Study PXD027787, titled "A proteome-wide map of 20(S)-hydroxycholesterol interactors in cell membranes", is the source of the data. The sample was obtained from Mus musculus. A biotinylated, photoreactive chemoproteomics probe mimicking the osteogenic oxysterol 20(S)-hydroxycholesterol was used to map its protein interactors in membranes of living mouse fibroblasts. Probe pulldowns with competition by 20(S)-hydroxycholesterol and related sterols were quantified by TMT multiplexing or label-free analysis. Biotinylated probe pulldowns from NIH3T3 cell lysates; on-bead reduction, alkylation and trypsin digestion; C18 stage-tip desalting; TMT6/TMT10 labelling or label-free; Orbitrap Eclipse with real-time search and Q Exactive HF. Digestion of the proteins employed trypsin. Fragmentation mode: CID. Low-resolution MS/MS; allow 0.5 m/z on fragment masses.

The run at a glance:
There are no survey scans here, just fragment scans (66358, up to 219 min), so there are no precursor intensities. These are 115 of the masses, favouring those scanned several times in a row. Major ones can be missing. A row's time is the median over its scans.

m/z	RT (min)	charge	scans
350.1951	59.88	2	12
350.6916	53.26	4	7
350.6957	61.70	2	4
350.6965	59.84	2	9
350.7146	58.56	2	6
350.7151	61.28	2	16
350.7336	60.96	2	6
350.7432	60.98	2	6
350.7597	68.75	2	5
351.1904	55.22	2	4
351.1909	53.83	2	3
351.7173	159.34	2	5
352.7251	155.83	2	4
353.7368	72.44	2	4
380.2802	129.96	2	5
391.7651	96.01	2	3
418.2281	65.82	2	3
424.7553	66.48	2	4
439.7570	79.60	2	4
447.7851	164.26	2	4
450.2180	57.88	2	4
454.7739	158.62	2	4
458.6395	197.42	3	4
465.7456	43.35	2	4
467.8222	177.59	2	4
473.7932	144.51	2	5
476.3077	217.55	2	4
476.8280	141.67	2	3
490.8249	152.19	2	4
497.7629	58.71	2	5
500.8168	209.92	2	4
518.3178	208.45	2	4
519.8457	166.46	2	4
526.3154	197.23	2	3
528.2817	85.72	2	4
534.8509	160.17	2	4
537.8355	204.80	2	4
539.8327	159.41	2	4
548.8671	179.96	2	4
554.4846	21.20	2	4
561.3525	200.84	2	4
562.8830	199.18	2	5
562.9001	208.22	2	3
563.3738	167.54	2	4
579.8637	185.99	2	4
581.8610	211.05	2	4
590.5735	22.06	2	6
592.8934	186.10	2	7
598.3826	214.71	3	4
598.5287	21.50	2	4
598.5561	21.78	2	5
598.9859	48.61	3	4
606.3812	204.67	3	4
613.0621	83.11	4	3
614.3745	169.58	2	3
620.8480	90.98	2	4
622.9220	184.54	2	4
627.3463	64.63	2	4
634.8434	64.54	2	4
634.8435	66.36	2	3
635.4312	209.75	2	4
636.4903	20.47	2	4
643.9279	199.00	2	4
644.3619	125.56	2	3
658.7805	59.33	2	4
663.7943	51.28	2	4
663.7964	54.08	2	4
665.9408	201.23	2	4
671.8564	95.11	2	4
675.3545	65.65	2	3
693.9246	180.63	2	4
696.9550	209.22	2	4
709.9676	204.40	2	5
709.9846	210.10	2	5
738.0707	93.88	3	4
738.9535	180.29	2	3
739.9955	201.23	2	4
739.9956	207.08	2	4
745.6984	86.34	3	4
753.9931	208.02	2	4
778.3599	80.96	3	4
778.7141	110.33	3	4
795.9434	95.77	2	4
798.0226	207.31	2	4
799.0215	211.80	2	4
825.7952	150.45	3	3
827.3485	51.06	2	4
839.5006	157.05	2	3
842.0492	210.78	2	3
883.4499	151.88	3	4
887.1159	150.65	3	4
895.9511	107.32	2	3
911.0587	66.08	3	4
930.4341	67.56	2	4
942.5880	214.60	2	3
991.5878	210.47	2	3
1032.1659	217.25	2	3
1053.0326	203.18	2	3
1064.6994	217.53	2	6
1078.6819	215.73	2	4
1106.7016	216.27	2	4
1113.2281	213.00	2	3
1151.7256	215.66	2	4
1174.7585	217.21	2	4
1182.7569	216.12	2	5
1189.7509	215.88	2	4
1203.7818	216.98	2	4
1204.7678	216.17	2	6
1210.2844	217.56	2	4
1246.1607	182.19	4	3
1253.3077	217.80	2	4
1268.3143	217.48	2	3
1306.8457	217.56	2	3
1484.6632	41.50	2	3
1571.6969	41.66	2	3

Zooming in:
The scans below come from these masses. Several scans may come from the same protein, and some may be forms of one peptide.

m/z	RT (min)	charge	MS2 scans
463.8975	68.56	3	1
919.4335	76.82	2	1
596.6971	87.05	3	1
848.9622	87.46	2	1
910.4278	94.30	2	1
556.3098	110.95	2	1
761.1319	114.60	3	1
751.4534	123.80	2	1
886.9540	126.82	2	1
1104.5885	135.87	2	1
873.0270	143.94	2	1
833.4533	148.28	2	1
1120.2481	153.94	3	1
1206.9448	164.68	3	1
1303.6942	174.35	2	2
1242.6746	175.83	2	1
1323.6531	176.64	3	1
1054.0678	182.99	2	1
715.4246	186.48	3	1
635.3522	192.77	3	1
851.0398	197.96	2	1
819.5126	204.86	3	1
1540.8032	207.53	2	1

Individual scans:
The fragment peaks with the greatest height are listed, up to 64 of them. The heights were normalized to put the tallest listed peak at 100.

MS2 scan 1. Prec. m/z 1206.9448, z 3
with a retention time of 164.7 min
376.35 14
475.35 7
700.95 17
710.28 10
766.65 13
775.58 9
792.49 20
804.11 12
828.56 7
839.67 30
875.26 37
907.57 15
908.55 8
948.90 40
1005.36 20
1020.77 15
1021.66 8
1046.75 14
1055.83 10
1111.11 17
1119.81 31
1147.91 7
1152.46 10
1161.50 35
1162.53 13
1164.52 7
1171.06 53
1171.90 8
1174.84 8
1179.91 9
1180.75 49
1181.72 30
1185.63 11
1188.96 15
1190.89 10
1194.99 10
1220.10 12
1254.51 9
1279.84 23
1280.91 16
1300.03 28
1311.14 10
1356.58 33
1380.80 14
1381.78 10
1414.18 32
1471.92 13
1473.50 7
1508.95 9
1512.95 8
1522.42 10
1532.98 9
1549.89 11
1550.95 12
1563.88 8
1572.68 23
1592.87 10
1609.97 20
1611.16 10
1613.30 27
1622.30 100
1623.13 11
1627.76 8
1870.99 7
Fragment annotation: {"y1 +K[TMT6plex]": 376.35, "y2 +V": 475.35, "y5 +DTT": 792.49, "y6 +D": 907.57, "y7 +L": 1020.77, "y8 +C[Carbamidomethyl]": 1180.75, "y9 +V": 1279.84, "y10 +T": 1380.80, "y11 +Q": 1508.95, "y12 +T": 1609.97, "y20++": 1185.63, "b5": 828.56, "b11": 1550.95, "b14++ +GAA": 875.26, "b15++ +F": 948.90, "b19++": 1171.06, "b20++ +V": 1220.10, "b22++ +C[Carbamidomethyl]L": 1356.58, "b23++ +D": 1414.18, "b24++ +D": 1471.92, "b25++ +T": 1522.42, "b26++ +T": 1572.68, "b27++ +V": 1622.30, "y5-NH3": 775.58, "y12-NH3": 1592.87, "b26-H2O++": 1563.88, "b27-H2O++": 1613.30, "y6 isotope": 908.55, "y7 isotope": 1021.66, "y8 isotope": 1181.72, "y9 isotope": 1280.91, "y10 isotope": 1381.78, "y12 isotope": 1611.16}
Rank 1: [TMT6plex]-GQFHEYQ[Deamidated]ESTIGAAFLTQTVC[Carbamidomethyl]LDDTTVK[TMT6plex]
Confidence: more likely than not
Could also be: [TMT6plex]-GQ[Deamidated]FHEYQESTIGAAFLTQTVC[Carbamidomethyl]LDDTTVK[TMT6plex] (less likely)
Too few site-determining ions to place the modification firmly.

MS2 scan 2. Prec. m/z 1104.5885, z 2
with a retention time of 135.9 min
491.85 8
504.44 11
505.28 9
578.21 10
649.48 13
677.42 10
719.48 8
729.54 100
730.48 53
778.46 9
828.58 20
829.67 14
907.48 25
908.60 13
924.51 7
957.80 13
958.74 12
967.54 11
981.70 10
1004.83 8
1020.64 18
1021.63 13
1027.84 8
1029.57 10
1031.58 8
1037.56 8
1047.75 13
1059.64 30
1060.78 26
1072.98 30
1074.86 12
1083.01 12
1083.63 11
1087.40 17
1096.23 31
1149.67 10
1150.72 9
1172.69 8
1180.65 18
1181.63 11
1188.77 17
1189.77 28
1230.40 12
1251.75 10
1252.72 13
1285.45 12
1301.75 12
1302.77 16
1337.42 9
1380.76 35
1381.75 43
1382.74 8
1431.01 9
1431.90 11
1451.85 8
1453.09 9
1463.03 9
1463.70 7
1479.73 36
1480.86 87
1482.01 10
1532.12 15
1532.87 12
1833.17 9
Fragment annotation: {"y2 +QK[TMT6plex]": 504.44, "y4 +PQ": 729.54, "y5 +V": 828.58, "y8 +C[Carbamidomethyl]AE": 1188.77, "y9 +L": 1301.75, "b4": 677.42, "b5 +T": 778.46, "b6 +E": 907.48, "b7 +L": 1020.64, "b8 +C[Carbamidomethyl]": 1180.65, "b9 +A": 1251.75, "b10 +E": 1380.76, "b11 +V": 1479.73, "a4": 649.48, "a11": 1451.85, "y4 isotope": 730.48, "b6 isotope": 908.60, "b7 isotope": 1021.63, "b8 isotope": 1181.63}
Rank 1: [TMT6plex]-FNSVTELC[Carbamidomethyl]AEVPQQK[TMT6plex]
Confidence: almost certain
Could also be: -

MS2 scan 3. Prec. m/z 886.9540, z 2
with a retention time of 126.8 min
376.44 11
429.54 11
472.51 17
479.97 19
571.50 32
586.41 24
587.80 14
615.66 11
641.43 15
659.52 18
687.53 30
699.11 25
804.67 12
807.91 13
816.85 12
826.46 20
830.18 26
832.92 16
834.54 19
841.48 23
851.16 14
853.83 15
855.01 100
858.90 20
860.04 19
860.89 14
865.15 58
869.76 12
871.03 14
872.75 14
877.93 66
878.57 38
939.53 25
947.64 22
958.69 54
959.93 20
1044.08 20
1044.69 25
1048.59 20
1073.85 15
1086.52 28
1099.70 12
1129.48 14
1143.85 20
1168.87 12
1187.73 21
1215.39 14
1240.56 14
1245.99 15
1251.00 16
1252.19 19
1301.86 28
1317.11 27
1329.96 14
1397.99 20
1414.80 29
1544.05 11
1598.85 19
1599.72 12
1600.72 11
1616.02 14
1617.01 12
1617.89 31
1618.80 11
Fragment annotation: {"y7": 826.46, "y8 +L": 939.53, "y9 +F": 1086.52, "y10 +T": 1187.73, "y12 +IN": 1414.80, "b2 +[TMT6plex]-EI": 472.51, "b3 +N": 586.41, "b4 +T": 687.53, "b5 +F": 834.54, "b6 +L": 947.64, "b7 +T": 1048.59, "b12": 1598.85, "a4": 659.52, "parent-H2O++": 877.93, "b12 isotope": 1599.72}
Rank 1: [TMT6plex]-EINTFLTSGNYER
Confidence: almost certain
Could also be: -

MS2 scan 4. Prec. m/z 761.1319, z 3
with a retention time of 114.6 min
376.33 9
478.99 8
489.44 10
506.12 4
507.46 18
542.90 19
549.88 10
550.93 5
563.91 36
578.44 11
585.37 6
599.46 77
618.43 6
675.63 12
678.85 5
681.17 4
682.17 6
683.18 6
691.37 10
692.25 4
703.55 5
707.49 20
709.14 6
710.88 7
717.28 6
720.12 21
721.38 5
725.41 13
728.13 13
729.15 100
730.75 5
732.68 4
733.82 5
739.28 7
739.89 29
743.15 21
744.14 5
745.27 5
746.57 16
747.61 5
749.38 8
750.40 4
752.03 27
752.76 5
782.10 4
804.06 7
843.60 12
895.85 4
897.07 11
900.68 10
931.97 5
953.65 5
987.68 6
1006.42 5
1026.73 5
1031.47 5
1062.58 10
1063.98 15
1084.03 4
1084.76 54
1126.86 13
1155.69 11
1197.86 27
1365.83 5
Fragment annotation: {"y1 +K[TMT6plex]": 376.33, "y2 +L": 489.44, "y3 +E": 618.43, "y4 +G": 675.63, "y5 +A": 746.57, "y6 +P": 843.60, "y7 +G": 900.68, "y8 +S": 987.68, "y9 +P": 1084.76, "y9++": 542.90, "y10 +A": 1155.69, "y10++": 578.44, "b4++": 478.99, "b5++ +G": 507.46, "b6 +I": 1126.86, "b6++": 563.91, "b7 +A": 1197.86, "b7++": 599.46, "b9++ +PS": 691.37, "b10++ +G": 720.12, "b12++ +PA": 804.06, "b14++ +GE": 897.07, "b15++ +L": 953.65, "y5 isotope": 747.61}
Rank 1: [TMT6plex]-K[TMT6plex]LQQGIAPSGPAGELK[TMT6plex]
Confidence: almost certain
Could also be: -

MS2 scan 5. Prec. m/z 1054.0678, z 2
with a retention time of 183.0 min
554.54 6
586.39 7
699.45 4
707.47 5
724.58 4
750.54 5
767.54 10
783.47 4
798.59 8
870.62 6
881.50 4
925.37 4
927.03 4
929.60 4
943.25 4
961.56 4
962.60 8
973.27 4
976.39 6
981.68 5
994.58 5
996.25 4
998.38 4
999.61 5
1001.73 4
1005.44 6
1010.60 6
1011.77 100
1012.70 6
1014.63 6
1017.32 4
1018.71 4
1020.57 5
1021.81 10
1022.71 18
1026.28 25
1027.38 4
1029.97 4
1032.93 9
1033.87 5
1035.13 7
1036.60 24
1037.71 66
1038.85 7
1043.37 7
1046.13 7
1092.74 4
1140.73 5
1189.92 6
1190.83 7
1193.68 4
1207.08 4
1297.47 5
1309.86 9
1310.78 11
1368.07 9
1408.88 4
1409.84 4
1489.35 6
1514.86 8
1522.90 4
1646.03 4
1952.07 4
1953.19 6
Fragment annotation: {"y4": 707.47, "y5 +Y": 870.62, "y6 +E": 999.61, "y8 +YF": 1309.86, "y9 +V": 1408.88, "b4": 586.39, "b5 +L": 699.45, "b6 +V": 798.59, "b7 +Y": 961.56, "y6-H2O": 981.68, "y9 isotope": 1409.84}
Rank 1: [TMT6plex]-ANGNLVYFEYIMSK[TMT6plex]
Confidence: highly likely
Could also be: -

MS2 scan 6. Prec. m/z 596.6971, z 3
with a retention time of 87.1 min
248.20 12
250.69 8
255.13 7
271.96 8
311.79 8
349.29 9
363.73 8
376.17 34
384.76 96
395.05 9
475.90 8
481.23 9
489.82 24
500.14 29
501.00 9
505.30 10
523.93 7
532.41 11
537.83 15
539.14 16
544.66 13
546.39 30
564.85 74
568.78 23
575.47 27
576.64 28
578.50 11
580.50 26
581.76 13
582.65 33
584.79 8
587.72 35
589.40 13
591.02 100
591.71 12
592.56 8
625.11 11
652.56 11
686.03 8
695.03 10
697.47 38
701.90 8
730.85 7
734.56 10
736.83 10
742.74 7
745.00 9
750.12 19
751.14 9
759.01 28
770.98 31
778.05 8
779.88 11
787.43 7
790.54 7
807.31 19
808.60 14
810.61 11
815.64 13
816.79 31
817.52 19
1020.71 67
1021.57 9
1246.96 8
Fragment annotation: {"y6": 697.47, "y6++": 349.29, "y7 +I": 810.61, "y9 +PI": 1020.71, "y10++ +E": 575.47, "y11 +P": 1246.96, "y12++ +R": 701.90, "b4++": 384.76, "b6++ +PI": 489.82, "b7++ +I": 546.39, "b10++ +PVT": 695.03, "b11++ +Q": 759.01, "y2-NH3": 255.13, "b10-H2O++": 686.03, "b11-H2O++": 750.12, "b2++ or y2": 271.96, "parent-H2O+++": 591.02, "y9 isotope": 1021.57}
Rank 1: [TMT6plex]-RRPEPIIPVTQPR
Confidence: almost certain
Could also be: -

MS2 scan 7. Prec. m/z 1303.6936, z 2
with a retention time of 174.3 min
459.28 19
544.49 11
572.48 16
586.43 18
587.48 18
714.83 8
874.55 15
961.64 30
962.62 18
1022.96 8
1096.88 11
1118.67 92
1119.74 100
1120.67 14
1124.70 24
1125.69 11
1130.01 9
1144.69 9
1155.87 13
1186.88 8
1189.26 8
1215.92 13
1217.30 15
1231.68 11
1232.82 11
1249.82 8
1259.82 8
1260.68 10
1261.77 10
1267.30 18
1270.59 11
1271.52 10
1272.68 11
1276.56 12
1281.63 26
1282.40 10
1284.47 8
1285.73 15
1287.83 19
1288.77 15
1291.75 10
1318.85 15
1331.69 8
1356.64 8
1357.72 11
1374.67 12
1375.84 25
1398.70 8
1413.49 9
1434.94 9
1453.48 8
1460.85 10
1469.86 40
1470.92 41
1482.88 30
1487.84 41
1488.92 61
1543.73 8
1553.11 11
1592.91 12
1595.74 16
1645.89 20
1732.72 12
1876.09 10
Fragment annotation: {"y3 +PIK[TMT6plex]": 586.43, "y5 +C[Carbamidomethyl]Q": 874.55, "y7 +PF": 1118.67, "y8 +L": 1231.68, "y9 +S": 1318.85, "b2 +[TMT6plex]-TQ": 459.28, "b3 +L": 572.48, "b6 +PYE": 961.64, "b7 +Y": 1124.70, "b8 +Y": 1287.83, "b9 +S": 1374.67, "b10 +L": 1487.84, "b9-NH3": 1357.72, "b10-H2O": 1469.86, "a3": 544.49, "b6 isotope": 962.62, "b7 isotope": 1125.69, "y8 isotope": 1232.82, "b8 isotope": 1288.77}
Rank 1: [TMT6plex]-TQLPYEYYSLPFC[Carbamidomethyl]QPIK[TMT6plex] via the M+1 peak
Confidence: almost certain
Could also be: -

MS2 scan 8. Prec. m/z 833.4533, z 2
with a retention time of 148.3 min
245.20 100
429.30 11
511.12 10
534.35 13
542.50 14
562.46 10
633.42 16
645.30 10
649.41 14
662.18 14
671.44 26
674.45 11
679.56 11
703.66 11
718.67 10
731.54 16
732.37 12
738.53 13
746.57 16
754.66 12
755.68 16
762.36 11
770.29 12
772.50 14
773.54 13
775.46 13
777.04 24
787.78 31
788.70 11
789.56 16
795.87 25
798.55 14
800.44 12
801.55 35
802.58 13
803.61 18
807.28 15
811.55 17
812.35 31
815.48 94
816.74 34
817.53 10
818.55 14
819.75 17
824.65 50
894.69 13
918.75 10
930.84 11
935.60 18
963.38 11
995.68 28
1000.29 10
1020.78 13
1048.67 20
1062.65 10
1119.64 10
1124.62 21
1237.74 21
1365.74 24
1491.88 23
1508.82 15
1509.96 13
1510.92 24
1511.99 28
Fragment annotation: {"y6": 731.54, "y7 +Y": 894.69, "y8 +T": 995.68, "y9 +E": 1124.62, "y10 +L": 1237.74, "y11 +Q": 1365.74, "b2 +[TMT6plex]-AQ": 429.30, "b3 +L": 542.50, "b4 +E": 671.44, "b5 +T": 772.50, "b6 +Y": 935.60, "b7 +I": 1048.67, "b11": 1491.88, "parent-H2O++": 824.65}
Rank 1: [TMT6plex]-AQLETYISNLER
Confidence: almost certain
Could also be: -

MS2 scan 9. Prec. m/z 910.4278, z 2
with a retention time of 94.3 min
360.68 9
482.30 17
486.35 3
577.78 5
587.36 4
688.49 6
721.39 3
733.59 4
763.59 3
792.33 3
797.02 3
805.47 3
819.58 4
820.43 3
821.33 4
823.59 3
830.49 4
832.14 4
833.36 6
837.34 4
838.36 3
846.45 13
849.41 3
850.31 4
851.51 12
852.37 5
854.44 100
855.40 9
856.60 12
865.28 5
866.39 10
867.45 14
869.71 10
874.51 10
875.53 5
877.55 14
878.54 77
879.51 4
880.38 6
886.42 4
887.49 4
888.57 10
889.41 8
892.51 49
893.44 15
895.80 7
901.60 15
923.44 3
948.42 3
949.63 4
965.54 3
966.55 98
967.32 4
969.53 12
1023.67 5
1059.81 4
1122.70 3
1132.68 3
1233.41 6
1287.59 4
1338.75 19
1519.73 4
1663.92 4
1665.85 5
Fragment annotation: {"y3 +C[Carbamidomethyl]FR": 482.30, "y7": 854.44, "y8 +N[Deamidated]": 969.53, "y9 +Y": 1132.68, "y13": 1519.73, "b3 +[TMT6plex]-AGQ": 486.35, "b4 +T": 587.36, "b5 +T": 688.49, "b6 +Y": 851.51, "b7 +N[Deamidated]": 966.55, "b8 +G": 1023.67, "b9 +V": 1122.70, "b11 +TD": 1338.75, "y7-NH3": 837.34, "b6-H2O": 833.36, "b7-NH3": 949.63, "a6": 823.59, "parent-H2O++": 901.60, "b6 isotope": 852.37, "y7 isotope": 855.40}
Rank 1: [TMT6plex]-AGQTTYN[Deamidated]GVTDC[Carbamidomethyl]FR
Confidence: almost certain
Could also be: -

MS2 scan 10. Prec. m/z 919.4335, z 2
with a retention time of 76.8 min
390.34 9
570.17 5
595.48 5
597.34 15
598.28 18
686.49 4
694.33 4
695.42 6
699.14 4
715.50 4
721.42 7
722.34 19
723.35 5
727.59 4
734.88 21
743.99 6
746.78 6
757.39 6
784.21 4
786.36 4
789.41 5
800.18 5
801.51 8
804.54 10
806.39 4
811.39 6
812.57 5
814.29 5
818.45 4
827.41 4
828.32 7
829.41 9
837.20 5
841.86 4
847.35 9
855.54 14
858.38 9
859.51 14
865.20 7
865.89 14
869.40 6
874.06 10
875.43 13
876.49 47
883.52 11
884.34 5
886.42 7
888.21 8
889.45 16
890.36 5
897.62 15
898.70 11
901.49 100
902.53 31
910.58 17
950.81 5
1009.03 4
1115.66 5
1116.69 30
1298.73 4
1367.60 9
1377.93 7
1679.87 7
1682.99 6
Fragment annotation: {"y6": 721.42, "y10": 1115.66, "b1 +[TMT6plex]-C[Carbamidomethyl]": 390.34, "b4 +AC[Carbamidomethyl]T": 722.34, "b8": 1116.69, "b5-H2O": 801.51, "a4": 694.33, "b4 isotope": 723.35}
Rank 1: [TMT6plex]-C[Carbamidomethyl]AC[Carbamidomethyl]TPPAEYSPAQR via the M+1 peak
Confidence: less likely
Could also be: -

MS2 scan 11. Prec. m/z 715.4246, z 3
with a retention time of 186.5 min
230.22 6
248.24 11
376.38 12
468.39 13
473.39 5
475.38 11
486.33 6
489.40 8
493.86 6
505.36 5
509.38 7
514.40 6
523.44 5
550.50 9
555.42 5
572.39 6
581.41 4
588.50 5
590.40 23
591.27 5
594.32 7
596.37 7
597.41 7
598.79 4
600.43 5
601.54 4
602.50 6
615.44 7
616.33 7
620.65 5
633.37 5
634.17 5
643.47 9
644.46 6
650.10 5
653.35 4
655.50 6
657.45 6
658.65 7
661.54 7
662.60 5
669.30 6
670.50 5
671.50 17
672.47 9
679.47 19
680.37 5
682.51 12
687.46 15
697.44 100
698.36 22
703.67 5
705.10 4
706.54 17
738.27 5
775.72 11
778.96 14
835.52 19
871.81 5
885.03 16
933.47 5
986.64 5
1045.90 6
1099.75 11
Fragment annotation: {"y1 +K[TMT6plex]": 376.38, "y2 +V": 475.38, "y3 +L": 588.50, "y7": 1045.90, "y7++": 523.44, "b4": 643.47, "b7 +PVF": 986.64, "b7++": 493.86, "b8 +L": 1099.75, "b8++": 550.50, "b12++": 778.96, "b13++ +L": 835.52, "b14++ +V": 885.03}
Rank 1: [TMT6plex]-LGDQPVFLPTQMLVK[TMT6plex]
Confidence: highly likely
Could also be: -

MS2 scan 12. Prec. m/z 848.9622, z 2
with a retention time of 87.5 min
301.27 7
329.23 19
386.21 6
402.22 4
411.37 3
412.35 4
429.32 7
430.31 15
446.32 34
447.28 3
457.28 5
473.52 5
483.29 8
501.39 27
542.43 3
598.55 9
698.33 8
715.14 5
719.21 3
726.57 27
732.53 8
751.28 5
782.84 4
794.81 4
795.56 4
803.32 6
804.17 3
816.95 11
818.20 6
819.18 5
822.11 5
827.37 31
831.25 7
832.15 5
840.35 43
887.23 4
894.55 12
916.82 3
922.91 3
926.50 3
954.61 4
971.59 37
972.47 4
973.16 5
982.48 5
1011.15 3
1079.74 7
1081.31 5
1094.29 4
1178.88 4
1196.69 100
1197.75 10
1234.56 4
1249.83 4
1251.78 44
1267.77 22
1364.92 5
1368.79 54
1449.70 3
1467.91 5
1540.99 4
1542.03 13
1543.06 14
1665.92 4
Fragment annotation: {"y4": 446.32, "y7 +NGD": 732.53, "y10 +PAA": 971.59, "y12 +PQ": 1196.69, "y13 +A": 1267.77, "y14 +T": 1368.79, "b1 +[TMT6plex]-V": 329.23, "b2 +T": 430.31, "b3 +A": 501.39, "b4 +P": 598.55, "b5 +Q": 726.57, "b7 +PA": 894.55, "b9 +AN": 1079.74, "b11 +GD": 1251.78, "b12 +L": 1364.92, "y4-NH3": 429.32, "y10-NH3": 954.61, "y13-H2O": 1249.83, "b2-H2O": 412.35, "b3-H2O": 483.29, "a1": 301.27, "a3": 473.52, "a6": 795.56, "parent-H2O++": 840.35, "y4 isotope": 447.28, "y10 isotope": 972.47, "y12 isotope": 1197.75}
Rank 1: [TMT6plex]-VTAPQPAANGDLASR
Confidence: almost certain
Could also be: -

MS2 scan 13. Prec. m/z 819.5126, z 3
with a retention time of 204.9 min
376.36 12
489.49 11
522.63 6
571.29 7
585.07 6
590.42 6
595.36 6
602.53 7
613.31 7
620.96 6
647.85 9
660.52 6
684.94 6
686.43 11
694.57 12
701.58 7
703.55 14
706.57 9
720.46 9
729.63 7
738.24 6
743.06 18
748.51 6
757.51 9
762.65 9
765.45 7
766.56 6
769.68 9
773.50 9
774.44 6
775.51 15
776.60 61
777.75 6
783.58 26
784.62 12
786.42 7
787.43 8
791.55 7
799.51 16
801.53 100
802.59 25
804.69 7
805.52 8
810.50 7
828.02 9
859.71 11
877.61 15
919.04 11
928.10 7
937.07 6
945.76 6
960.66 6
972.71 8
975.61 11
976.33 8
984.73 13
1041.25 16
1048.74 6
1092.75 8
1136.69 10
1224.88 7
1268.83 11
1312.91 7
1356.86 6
Fragment annotation: {"y1 +K[TMT6plex]": 376.36, "y2 +L": 489.49, "y3 +L": 602.53, "y4 +T": 703.55, "y5 +V": 802.59, "y6 +G": 859.71, "y7 +L": 972.71, "b7++": 620.96, "b8++ +M": 686.43, "b9++ +L": 743.06, "b10++ +L": 799.51, "b11++ +G": 828.02, "b12++ +V": 877.61, "b13++ +T": 928.10, "b14++ +L": 984.73, "b15++ +L": 1041.25, "b13-H2O++": 919.04, "b14-H2O++": 975.61}
Rank 1: [TMT6plex]-SC[Carbamidomethyl]K[TMT6plex]PIPVMLLGVTLLK[TMT6plex]
Confidence: almost certain
Could also be: -

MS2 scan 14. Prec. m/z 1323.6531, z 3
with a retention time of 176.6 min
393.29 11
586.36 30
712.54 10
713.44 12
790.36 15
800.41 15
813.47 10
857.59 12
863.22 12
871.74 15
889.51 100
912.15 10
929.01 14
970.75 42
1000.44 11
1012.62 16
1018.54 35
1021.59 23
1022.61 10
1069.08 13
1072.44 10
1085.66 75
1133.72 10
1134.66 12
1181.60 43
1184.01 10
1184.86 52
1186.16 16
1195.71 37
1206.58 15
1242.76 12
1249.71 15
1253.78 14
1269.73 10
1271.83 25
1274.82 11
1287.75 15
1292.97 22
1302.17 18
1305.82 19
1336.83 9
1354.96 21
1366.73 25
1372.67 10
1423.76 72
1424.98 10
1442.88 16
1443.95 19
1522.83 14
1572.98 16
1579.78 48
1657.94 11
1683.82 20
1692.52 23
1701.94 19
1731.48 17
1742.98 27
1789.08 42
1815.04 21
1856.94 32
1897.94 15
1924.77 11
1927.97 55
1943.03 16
Fragment annotation: {"y3 +FAR": 393.29, "y7": 889.51, "y8 +E": 1018.54, "y9 +Y": 1181.60, "y11 +GQ": 1366.73, "y12 +G": 1423.76, "y12++": 712.54, "y13 +V": 1522.83, "y14 +G": 1579.78, "y15 +Y": 1742.98, "y16 +N": 1856.94, "y16++": 929.01, "y17 +A": 1927.97, "y20++ +LQV": 1134.66, "y26++": 1442.88, "y31++": 1692.52, "b3 +[TMT6plex]-IQD": 586.36, "b6 +LTG": 857.59, "b7 +L": 970.75, "b8 +D": 1085.66, "b9 +V": 1184.86, "b10 +S": 1271.83, "b12 +TA": 1443.95, "b13 +E": 1572.98, "b14 +E": 1701.94, "b15 +L": 1815.04, "b16 +Q": 1943.03, "b17++ +V": 1021.59, "b20++ +ANY": 1195.71, "b23++ +GVG": 1302.17, "b29++": 1657.94, "b30++ +F": 1731.48, "b31++ +D": 1789.08, "b33++ +FA": 1897.94, "y19-H2O++": 1069.08, "b10-H2O": 1253.78, "b17-H2O++": 1012.62}
Rank 1: [TMT6plex]-IQDLTGLDVSTAEELQVANYGVGGQYEPHFDFAR
Confidence: almost certain
Could also be: -

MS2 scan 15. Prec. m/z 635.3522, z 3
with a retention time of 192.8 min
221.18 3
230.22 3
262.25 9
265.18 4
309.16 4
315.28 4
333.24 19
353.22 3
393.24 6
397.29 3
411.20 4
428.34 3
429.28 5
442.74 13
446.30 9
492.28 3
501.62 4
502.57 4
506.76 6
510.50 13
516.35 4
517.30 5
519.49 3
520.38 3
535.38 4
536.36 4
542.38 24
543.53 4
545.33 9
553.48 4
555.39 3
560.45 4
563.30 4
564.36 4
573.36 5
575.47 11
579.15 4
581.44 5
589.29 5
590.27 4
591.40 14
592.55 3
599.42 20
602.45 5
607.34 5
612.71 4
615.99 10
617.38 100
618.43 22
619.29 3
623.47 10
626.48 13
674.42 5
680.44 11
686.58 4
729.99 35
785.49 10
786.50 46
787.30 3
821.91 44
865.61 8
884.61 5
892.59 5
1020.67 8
Fragment annotation: {"y2 +SR": 262.25, "y3 +A": 333.24, "y4 +L": 446.30, "y5 +V": 545.33, "y6 +E": 674.42, "y8 +AF": 892.59, "y9 +Q": 1020.67, "y10++ +V": 560.45, "b4": 686.58, "b5 +V": 785.49, "b6 +V": 884.61, "b8++ +QA": 542.38, "b9++ +F": 615.99, "b10++ +E": 680.44, "b11++ +V": 729.99, "b12++ +L": 786.50, "b13++ +A": 821.91, "b14++ +S": 865.61, "y3-H2O": 315.28, "y4-H2O": 428.34, "y4-NH3": 429.28, "b3-NH3": 555.39}
Rank 1: [TMT6plex]-NDINVVQAFEVLASR
Confidence: almost certain
Could also be: -

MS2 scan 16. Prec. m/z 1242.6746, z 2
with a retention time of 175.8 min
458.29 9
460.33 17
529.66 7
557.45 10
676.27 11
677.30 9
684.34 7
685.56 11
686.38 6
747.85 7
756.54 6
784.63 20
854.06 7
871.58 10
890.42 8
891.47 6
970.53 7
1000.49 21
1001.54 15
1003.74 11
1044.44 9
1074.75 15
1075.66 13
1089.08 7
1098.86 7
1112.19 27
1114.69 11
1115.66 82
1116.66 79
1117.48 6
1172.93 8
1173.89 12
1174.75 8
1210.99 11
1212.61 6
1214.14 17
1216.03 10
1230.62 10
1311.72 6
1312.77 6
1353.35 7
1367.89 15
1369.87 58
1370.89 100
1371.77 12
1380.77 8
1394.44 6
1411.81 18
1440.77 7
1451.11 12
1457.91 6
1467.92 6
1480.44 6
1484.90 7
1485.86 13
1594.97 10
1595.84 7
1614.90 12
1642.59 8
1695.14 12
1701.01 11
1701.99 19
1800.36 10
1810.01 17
Fragment annotation: {"y4": 460.33, "y6 +TD": 676.27, "y8 +VD": 890.42, "y9 +L": 1003.74, "y10 +A": 1074.75, "y11 +V": 1173.89, "y13 +PV": 1369.87, "y14 +D": 1484.90, "y16 +SE": 1701.01, "b2 +[TMT6plex]-VE": 458.29, "b3 +V": 557.45, "b4 +Q": 685.56, "b5 +V": 784.63, "b6 +S": 871.58, "b7 +E": 1000.49, "b8 +D": 1115.66, "b9 +P": 1212.61, "b10 +V": 1311.72, "b13 +VAL": 1594.97, "y14-NH3": 1467.92, "b8-NH3": 1098.86, "a5": 756.54, "b4 isotope": 686.38, "y8 isotope": 891.47, "b7 isotope": 1001.54, "y11 isotope": 1174.75}
Rank 1: [TMT6plex]-VEVQVSEDPVVALVDTDATLR
Confidence: almost certain
Could also be: -

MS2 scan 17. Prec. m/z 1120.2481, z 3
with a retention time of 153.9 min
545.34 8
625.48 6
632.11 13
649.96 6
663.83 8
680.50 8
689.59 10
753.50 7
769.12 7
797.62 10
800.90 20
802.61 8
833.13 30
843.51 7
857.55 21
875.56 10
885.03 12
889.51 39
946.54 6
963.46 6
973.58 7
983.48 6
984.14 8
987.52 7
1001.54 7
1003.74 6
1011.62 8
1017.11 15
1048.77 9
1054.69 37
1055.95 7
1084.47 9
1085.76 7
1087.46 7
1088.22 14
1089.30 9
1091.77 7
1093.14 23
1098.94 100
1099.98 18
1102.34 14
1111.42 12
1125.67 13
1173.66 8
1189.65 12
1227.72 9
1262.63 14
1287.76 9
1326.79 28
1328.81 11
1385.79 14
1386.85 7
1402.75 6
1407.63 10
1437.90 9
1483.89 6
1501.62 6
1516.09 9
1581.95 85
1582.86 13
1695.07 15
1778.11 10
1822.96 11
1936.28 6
Fragment annotation: {"y5": 545.34, "y9": 1001.54, "y11 +LI": 1227.72, "y12 +T": 1328.81, "y13 +G": 1385.79, "y15 +PV": 1581.95, "y16 +L": 1695.07, "y18 +GA": 1822.96, "y19 +L": 1936.28, "y20++ +P": 1017.11, "y21++ +H": 1085.76, "b5": 689.59, "b7 +QE": 946.54, "b8 +G": 1003.74, "b10 +DA": 1189.65, "b11 +H": 1326.79, "b11++": 663.83, "b13++ +PL": 769.12, "b14++ +G": 797.62, "b15++ +A": 833.13, "b16 +L": 1778.11, "b16++": 889.51, "b18++ +PV": 987.52, "b28++": 1516.09, "y9-H2O": 983.48, "y13 isotope": 1386.85, "y15 isotope": 1582.86}
Rank 1: [TMT6plex]-M[Oxidation]AVAAQEGDAHPLGALPVGTLINNVESEPGR
Confidence: almost certain
Could also be: -

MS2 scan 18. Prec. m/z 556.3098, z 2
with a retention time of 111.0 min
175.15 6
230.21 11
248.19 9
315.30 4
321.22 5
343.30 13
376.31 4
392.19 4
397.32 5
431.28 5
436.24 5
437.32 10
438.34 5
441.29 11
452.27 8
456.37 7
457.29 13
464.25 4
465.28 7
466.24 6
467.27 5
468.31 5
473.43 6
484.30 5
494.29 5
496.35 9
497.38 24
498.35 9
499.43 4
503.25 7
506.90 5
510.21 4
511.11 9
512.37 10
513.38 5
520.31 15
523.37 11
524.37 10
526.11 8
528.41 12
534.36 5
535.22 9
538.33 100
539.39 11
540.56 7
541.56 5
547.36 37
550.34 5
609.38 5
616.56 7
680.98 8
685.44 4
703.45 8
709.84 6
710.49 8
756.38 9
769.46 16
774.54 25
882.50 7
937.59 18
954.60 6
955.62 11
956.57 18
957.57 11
Fragment annotation: {"y1 +R": 175.15, "y4 +SAY": 496.35, "y5 +L": 609.38, "y6 +C[Carbamidomethyl]": 769.46, "b1 +[TMT6plex]-L": 343.30, "b2 +C[Carbamidomethyl]": 503.25, "b3 +L": 616.56, "b4 +S": 703.45, "b5 +A": 774.54, "b6 +Y": 937.59, "y2-NH3": 321.22, "y3-NH3": 392.19, "b4-H2O": 685.44, "a1": 315.30, "parent-H2O++": 547.36}
Rank 1: [TMT6plex]-LC[Carbamidomethyl]LSAYR
Confidence: almost certain
Could also be: -

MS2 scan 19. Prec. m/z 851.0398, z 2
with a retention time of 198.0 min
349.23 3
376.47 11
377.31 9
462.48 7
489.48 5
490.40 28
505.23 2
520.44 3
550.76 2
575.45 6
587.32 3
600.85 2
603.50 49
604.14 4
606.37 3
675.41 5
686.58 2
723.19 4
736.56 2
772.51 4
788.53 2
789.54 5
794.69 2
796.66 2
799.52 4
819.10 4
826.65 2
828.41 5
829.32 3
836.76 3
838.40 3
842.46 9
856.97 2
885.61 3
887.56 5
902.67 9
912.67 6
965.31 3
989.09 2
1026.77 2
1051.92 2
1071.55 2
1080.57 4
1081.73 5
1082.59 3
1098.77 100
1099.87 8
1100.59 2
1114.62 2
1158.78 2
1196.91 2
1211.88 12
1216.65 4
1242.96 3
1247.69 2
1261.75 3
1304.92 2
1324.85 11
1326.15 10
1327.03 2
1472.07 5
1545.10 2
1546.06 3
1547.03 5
Fragment annotation: {"y1 +K[TMT6plex]": 376.47, "y4 +GLE": 675.41, "y5 +N": 789.54, "y6 +L": 902.67, "y8 +PV": 1098.77, "y9 +I": 1211.88, "y10 +L": 1324.85, "b1 +[TMT6plex]-F": 377.31, "b2 +L": 490.40, "b3 +I": 603.50, "b5 +PV": 799.52, "b6 +L": 912.67, "b7 +N": 1026.77, "b9 +GL": 1196.91, "y5-NH3": 772.51, "y6-NH3": 885.61, "y8-NH3": 1081.73, "a1": 349.23, "a2": 462.48, "a3": 575.45, "parent-H2O++": 842.46, "y8-NH3 isotope": 1082.59, "y8 isotope": 1099.87}
Rank 1: [TMT6plex]-FLIPVLNGLEK[TMT6plex]
Confidence: almost certain
Could also be: -

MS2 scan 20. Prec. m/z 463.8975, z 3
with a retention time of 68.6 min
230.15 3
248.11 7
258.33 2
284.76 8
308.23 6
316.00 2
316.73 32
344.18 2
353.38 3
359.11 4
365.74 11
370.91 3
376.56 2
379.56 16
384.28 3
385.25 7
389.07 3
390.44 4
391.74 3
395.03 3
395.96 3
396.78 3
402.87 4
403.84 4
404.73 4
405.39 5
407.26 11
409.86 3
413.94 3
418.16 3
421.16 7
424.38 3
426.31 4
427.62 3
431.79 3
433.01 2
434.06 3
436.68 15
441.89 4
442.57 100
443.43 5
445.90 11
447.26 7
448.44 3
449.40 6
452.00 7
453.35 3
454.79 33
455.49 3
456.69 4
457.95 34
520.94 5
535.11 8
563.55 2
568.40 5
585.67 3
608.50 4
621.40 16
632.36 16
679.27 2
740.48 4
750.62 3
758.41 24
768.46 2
Fragment annotation: {"y3 +VM[Oxidation]R": 421.16, "y5 +PN": 632.36, "y5++": 316.73, "y7++ +DH": 442.57, "b3 +[TMT6plex]-EFD": 621.40, "b4 +H": 758.41, "b4++": 379.56, "parent-H2O+++": 457.95}
Rank 1: [TMT6plex]-EFDHPNVM[Oxidation]R
Confidence: almost certain
Could also be: -

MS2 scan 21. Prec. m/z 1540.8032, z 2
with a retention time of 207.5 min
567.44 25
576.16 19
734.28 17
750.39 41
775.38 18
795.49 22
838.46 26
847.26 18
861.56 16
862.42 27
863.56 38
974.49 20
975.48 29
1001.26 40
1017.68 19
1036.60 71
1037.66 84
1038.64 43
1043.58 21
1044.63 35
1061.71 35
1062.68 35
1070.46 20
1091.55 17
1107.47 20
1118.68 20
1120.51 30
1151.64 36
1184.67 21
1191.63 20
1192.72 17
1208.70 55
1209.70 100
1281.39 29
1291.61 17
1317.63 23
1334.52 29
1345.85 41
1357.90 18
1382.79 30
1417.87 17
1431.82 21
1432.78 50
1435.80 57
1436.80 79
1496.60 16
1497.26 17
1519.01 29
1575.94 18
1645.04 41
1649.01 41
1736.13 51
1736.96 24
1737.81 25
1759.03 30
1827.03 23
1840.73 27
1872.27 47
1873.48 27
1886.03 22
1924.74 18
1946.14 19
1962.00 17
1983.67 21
Fragment annotation: {"y10": 1036.60, "y11 +D": 1151.64, "y12 +G": 1208.70, "y14 +NI": 1435.80, "b5": 861.56, "b6 +L": 974.49, "b7 +S": 1061.71, "b8 +G": 1118.68, "b11 +PES": 1431.82, "y12-NH3": 1191.63, "y14-H2O": 1417.87, "b7-H2O": 1043.58, "b7-NH3": 1044.63, "y12-NH3 isotope": 1192.72}
Rank 1: [TMT6plex]-LFENQLSGPESIVNIGDVLFTGTADGR via the M+2 peak
Confidence: about even
Could also be: [TMT6plex]-LFEN[Deamidated]QLSGPESIVNIGDVLFTGTADGR via the M+1 peak (less likely); [TMT6plex]-LFENQLSGPESIVN[Deamidated]IGDVLFTGTADGR via the M+1 peak (less likely)
Deamidation and a 13C precursor both add about 1 Da.

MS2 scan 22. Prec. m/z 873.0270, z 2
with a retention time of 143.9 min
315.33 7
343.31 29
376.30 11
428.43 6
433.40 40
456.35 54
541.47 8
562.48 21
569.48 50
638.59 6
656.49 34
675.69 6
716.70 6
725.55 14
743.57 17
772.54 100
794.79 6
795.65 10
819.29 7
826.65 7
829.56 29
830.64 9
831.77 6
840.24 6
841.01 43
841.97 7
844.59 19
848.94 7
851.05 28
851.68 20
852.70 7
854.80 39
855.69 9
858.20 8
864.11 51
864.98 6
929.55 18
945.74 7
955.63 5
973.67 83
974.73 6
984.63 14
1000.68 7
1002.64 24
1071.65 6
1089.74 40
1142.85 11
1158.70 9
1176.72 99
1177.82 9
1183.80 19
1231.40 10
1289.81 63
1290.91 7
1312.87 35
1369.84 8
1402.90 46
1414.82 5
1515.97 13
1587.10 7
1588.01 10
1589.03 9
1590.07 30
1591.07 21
Fragment annotation: {"y1 +K[TMT6plex]": 376.30, "y2 +G": 433.40, "y3 +E": 562.48, "y4 +I": 675.69, "y5 +P": 772.54, "y7 +ET": 1002.64, "y8 +S": 1089.74, "y9 +S": 1176.72, "y10 +L": 1289.81, "y11 +L": 1402.90, "b1 +[TMT6plex]-L": 343.31, "b2 +L": 456.35, "b3 +L": 569.48, "b4 +S": 656.49, "b5 +S": 743.57, "b7 +ET": 973.67, "b9 +PI": 1183.80, "b10 +E": 1312.87, "b11 +G": 1369.84, "y7-H2O": 984.63, "y8-H2O": 1071.65, "y9-H2O": 1158.70, "b4-H2O": 638.59, "b5-H2O": 725.55, "b7-H2O": 955.63, "a1": 315.33, "a2": 428.43, "a3": 541.47, "a6": 844.59, "a7": 945.74, "parent-H2O++": 864.11, "b7 isotope": 974.73, "y9 isotope": 1177.82, "y10 isotope": 1290.91}
Rank 1: [TMT6plex]-LLLSSETPIEGK[TMT6plex]
Confidence: almost certain
Could also be: -

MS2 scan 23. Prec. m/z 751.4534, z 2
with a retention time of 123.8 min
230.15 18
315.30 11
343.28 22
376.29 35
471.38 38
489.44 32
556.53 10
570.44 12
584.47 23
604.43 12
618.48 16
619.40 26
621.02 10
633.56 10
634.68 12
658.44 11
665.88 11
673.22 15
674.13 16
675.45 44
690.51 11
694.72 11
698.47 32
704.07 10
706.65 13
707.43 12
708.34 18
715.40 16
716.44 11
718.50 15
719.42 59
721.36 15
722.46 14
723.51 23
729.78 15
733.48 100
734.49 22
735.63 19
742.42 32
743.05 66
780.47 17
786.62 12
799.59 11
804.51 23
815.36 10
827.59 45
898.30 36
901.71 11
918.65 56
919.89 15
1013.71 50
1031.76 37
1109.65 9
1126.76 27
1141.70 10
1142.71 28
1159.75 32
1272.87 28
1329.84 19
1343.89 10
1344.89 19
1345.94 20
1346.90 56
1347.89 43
Fragment annotation: {"y1 +K[TMT6plex]": 376.29, "y2 +L": 489.44, "y3 +E": 618.48, "y4 +G": 675.45, "y5 +E": 804.51, "y6 +N": 918.65, "y7 +L": 1031.76, "y8 +Q": 1159.75, "b1 +[TMT6plex]-L": 343.28, "b2 +Q": 471.38, "b3 +L": 584.47, "b4 +N": 698.47, "b5 +E": 827.59, "b7 +GE": 1013.71, "b8 +L": 1126.76, "y4-NH3": 658.44, "y8-H2O": 1141.70, "y8-NH3": 1142.71, "b8-NH3": 1109.65, "a1": 315.30, "a3": 556.53, "a5": 799.59, "parent-H2O++": 742.42}
Rank 1: [TMT6plex]-LQLNEGELK[TMT6plex]
Confidence: almost certain
Could also be: -

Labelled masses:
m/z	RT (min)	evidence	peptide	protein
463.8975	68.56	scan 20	[TMT6plex]-EFDHPNVM[Oxidation]R	Axl
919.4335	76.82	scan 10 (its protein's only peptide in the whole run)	[TMT6plex]-C[Carbamidomethyl]AC[Carbamidomethyl]TPPAEYSPAQR via the M+1 peak (only a guess)	Ltbp3, if the peptide is right (rests on one peptide)
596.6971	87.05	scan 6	[TMT6plex]-RRPEPIIPVTQPR	Sympk
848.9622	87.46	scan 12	[TMT6plex]-VTAPQPAANGDLASR	Atp2c1
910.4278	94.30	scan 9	[TMT6plex]-AGQTTYN[Deamidated]GVTDC[Carbamidomethyl]FR	Slc25a13
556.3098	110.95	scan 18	[TMT6plex]-LC[Carbamidomethyl]LSAYR	Galnt4
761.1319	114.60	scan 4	[TMT6plex]-K[TMT6plex]LQQGIAPSGPAGELK[TMT6plex]	Nucb2
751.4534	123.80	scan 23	[TMT6plex]-LQLNEGELK[TMT6plex]	Galnt4
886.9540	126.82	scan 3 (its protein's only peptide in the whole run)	[TMT6plex]-EINTFLTSGNYER	Pigb (rests on one peptide)
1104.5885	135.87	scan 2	[TMT6plex]-FNSVTELC[Carbamidomethyl]AEVPQQK[TMT6plex]	Galnt4
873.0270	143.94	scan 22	[TMT6plex]-LLLSSETPIEGK[TMT6plex]	Apmap
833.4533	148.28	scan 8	[TMT6plex]-AQLETYISNLER	Galnt4
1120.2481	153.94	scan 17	[TMT6plex]-M[Oxidation]AVAAQEGDAHPLGALPVGTLINNVESEPGR	Mrpl2
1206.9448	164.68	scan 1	[TMT6plex]-GQFHEYQ[Deamidated]ESTIGAAFLTQTVC[Carbamidomethyl]LDDTTVK[TMT6plex] (site uncertain)	Rab5c
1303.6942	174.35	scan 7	[TMT6plex]-TQLPYEYYSLPFC[Carbamidomethyl]QPIK[TMT6plex] via the M+1 peak	Tm9sf4
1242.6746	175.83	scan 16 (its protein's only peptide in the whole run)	[TMT6plex]-VEVQVSEDPVVALVDTDATLR	Cd276 (rests on one peptide)
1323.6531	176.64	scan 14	[TMT6plex]-IQDLTGLDVSTAEELQVANYGVGGQYEPHFDFAR	P4ha1
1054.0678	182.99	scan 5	[TMT6plex]-ANGNLVYFEYIMSK[TMT6plex]	P4ha1
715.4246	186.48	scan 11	[TMT6plex]-LGDQPVFLPTQMLVK[TMT6plex]	Axl
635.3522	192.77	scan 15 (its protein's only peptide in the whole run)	[TMT6plex]-NDINVVQAFEVLASR	Rab7b (rests on one peptide)
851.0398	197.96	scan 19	[TMT6plex]-FLIPVLNGLEK[TMT6plex]	Sympk
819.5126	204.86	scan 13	[TMT6plex]-SC[Carbamidomethyl]K[TMT6plex]PIPVMLLGVTLLK[TMT6plex]	Slc35b1
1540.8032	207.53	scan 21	[TMT6plex]-LFENQLSGPESIVNIGDVLFTGTADGR via the M+2 peak (uncertain)	Apmap

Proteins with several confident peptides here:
- Scans 2, 8, 18 and 23: 4 peptides of Polypeptide N-acetylgalactosaminyltransferase 4 (Galnt4, O08832). These scans cover residues 83-91, 184-195, 496-510 and 546-552 of its 578 residues.
- Scans 5 and 14: 2 peptides of Prolyl 4-hydroxylase subunit alpha-1 (P4ha1, Q60715). These scans cover residues 241-254 and 401-434 of its 534 residues.
- Scans 6 and 19: 2 peptides of Symplekin (Sympk, Q80X82). These scans cover residues 521-533 and 890-900 of its 1288 residues.
- Scans 11 and 20: 2 peptides of Tyrosine-protein kinase receptor UFO (Axl, Q00993). These scans cover residues 585-593 and 631-645 of its 888 residues.
- Scans 21 and 22: 2 peptides of Adipocyte plasma membrane-associated protein (Apmap, Q9D7N9). These scans cover residues 93-119 and 183-194 of its 415 residues.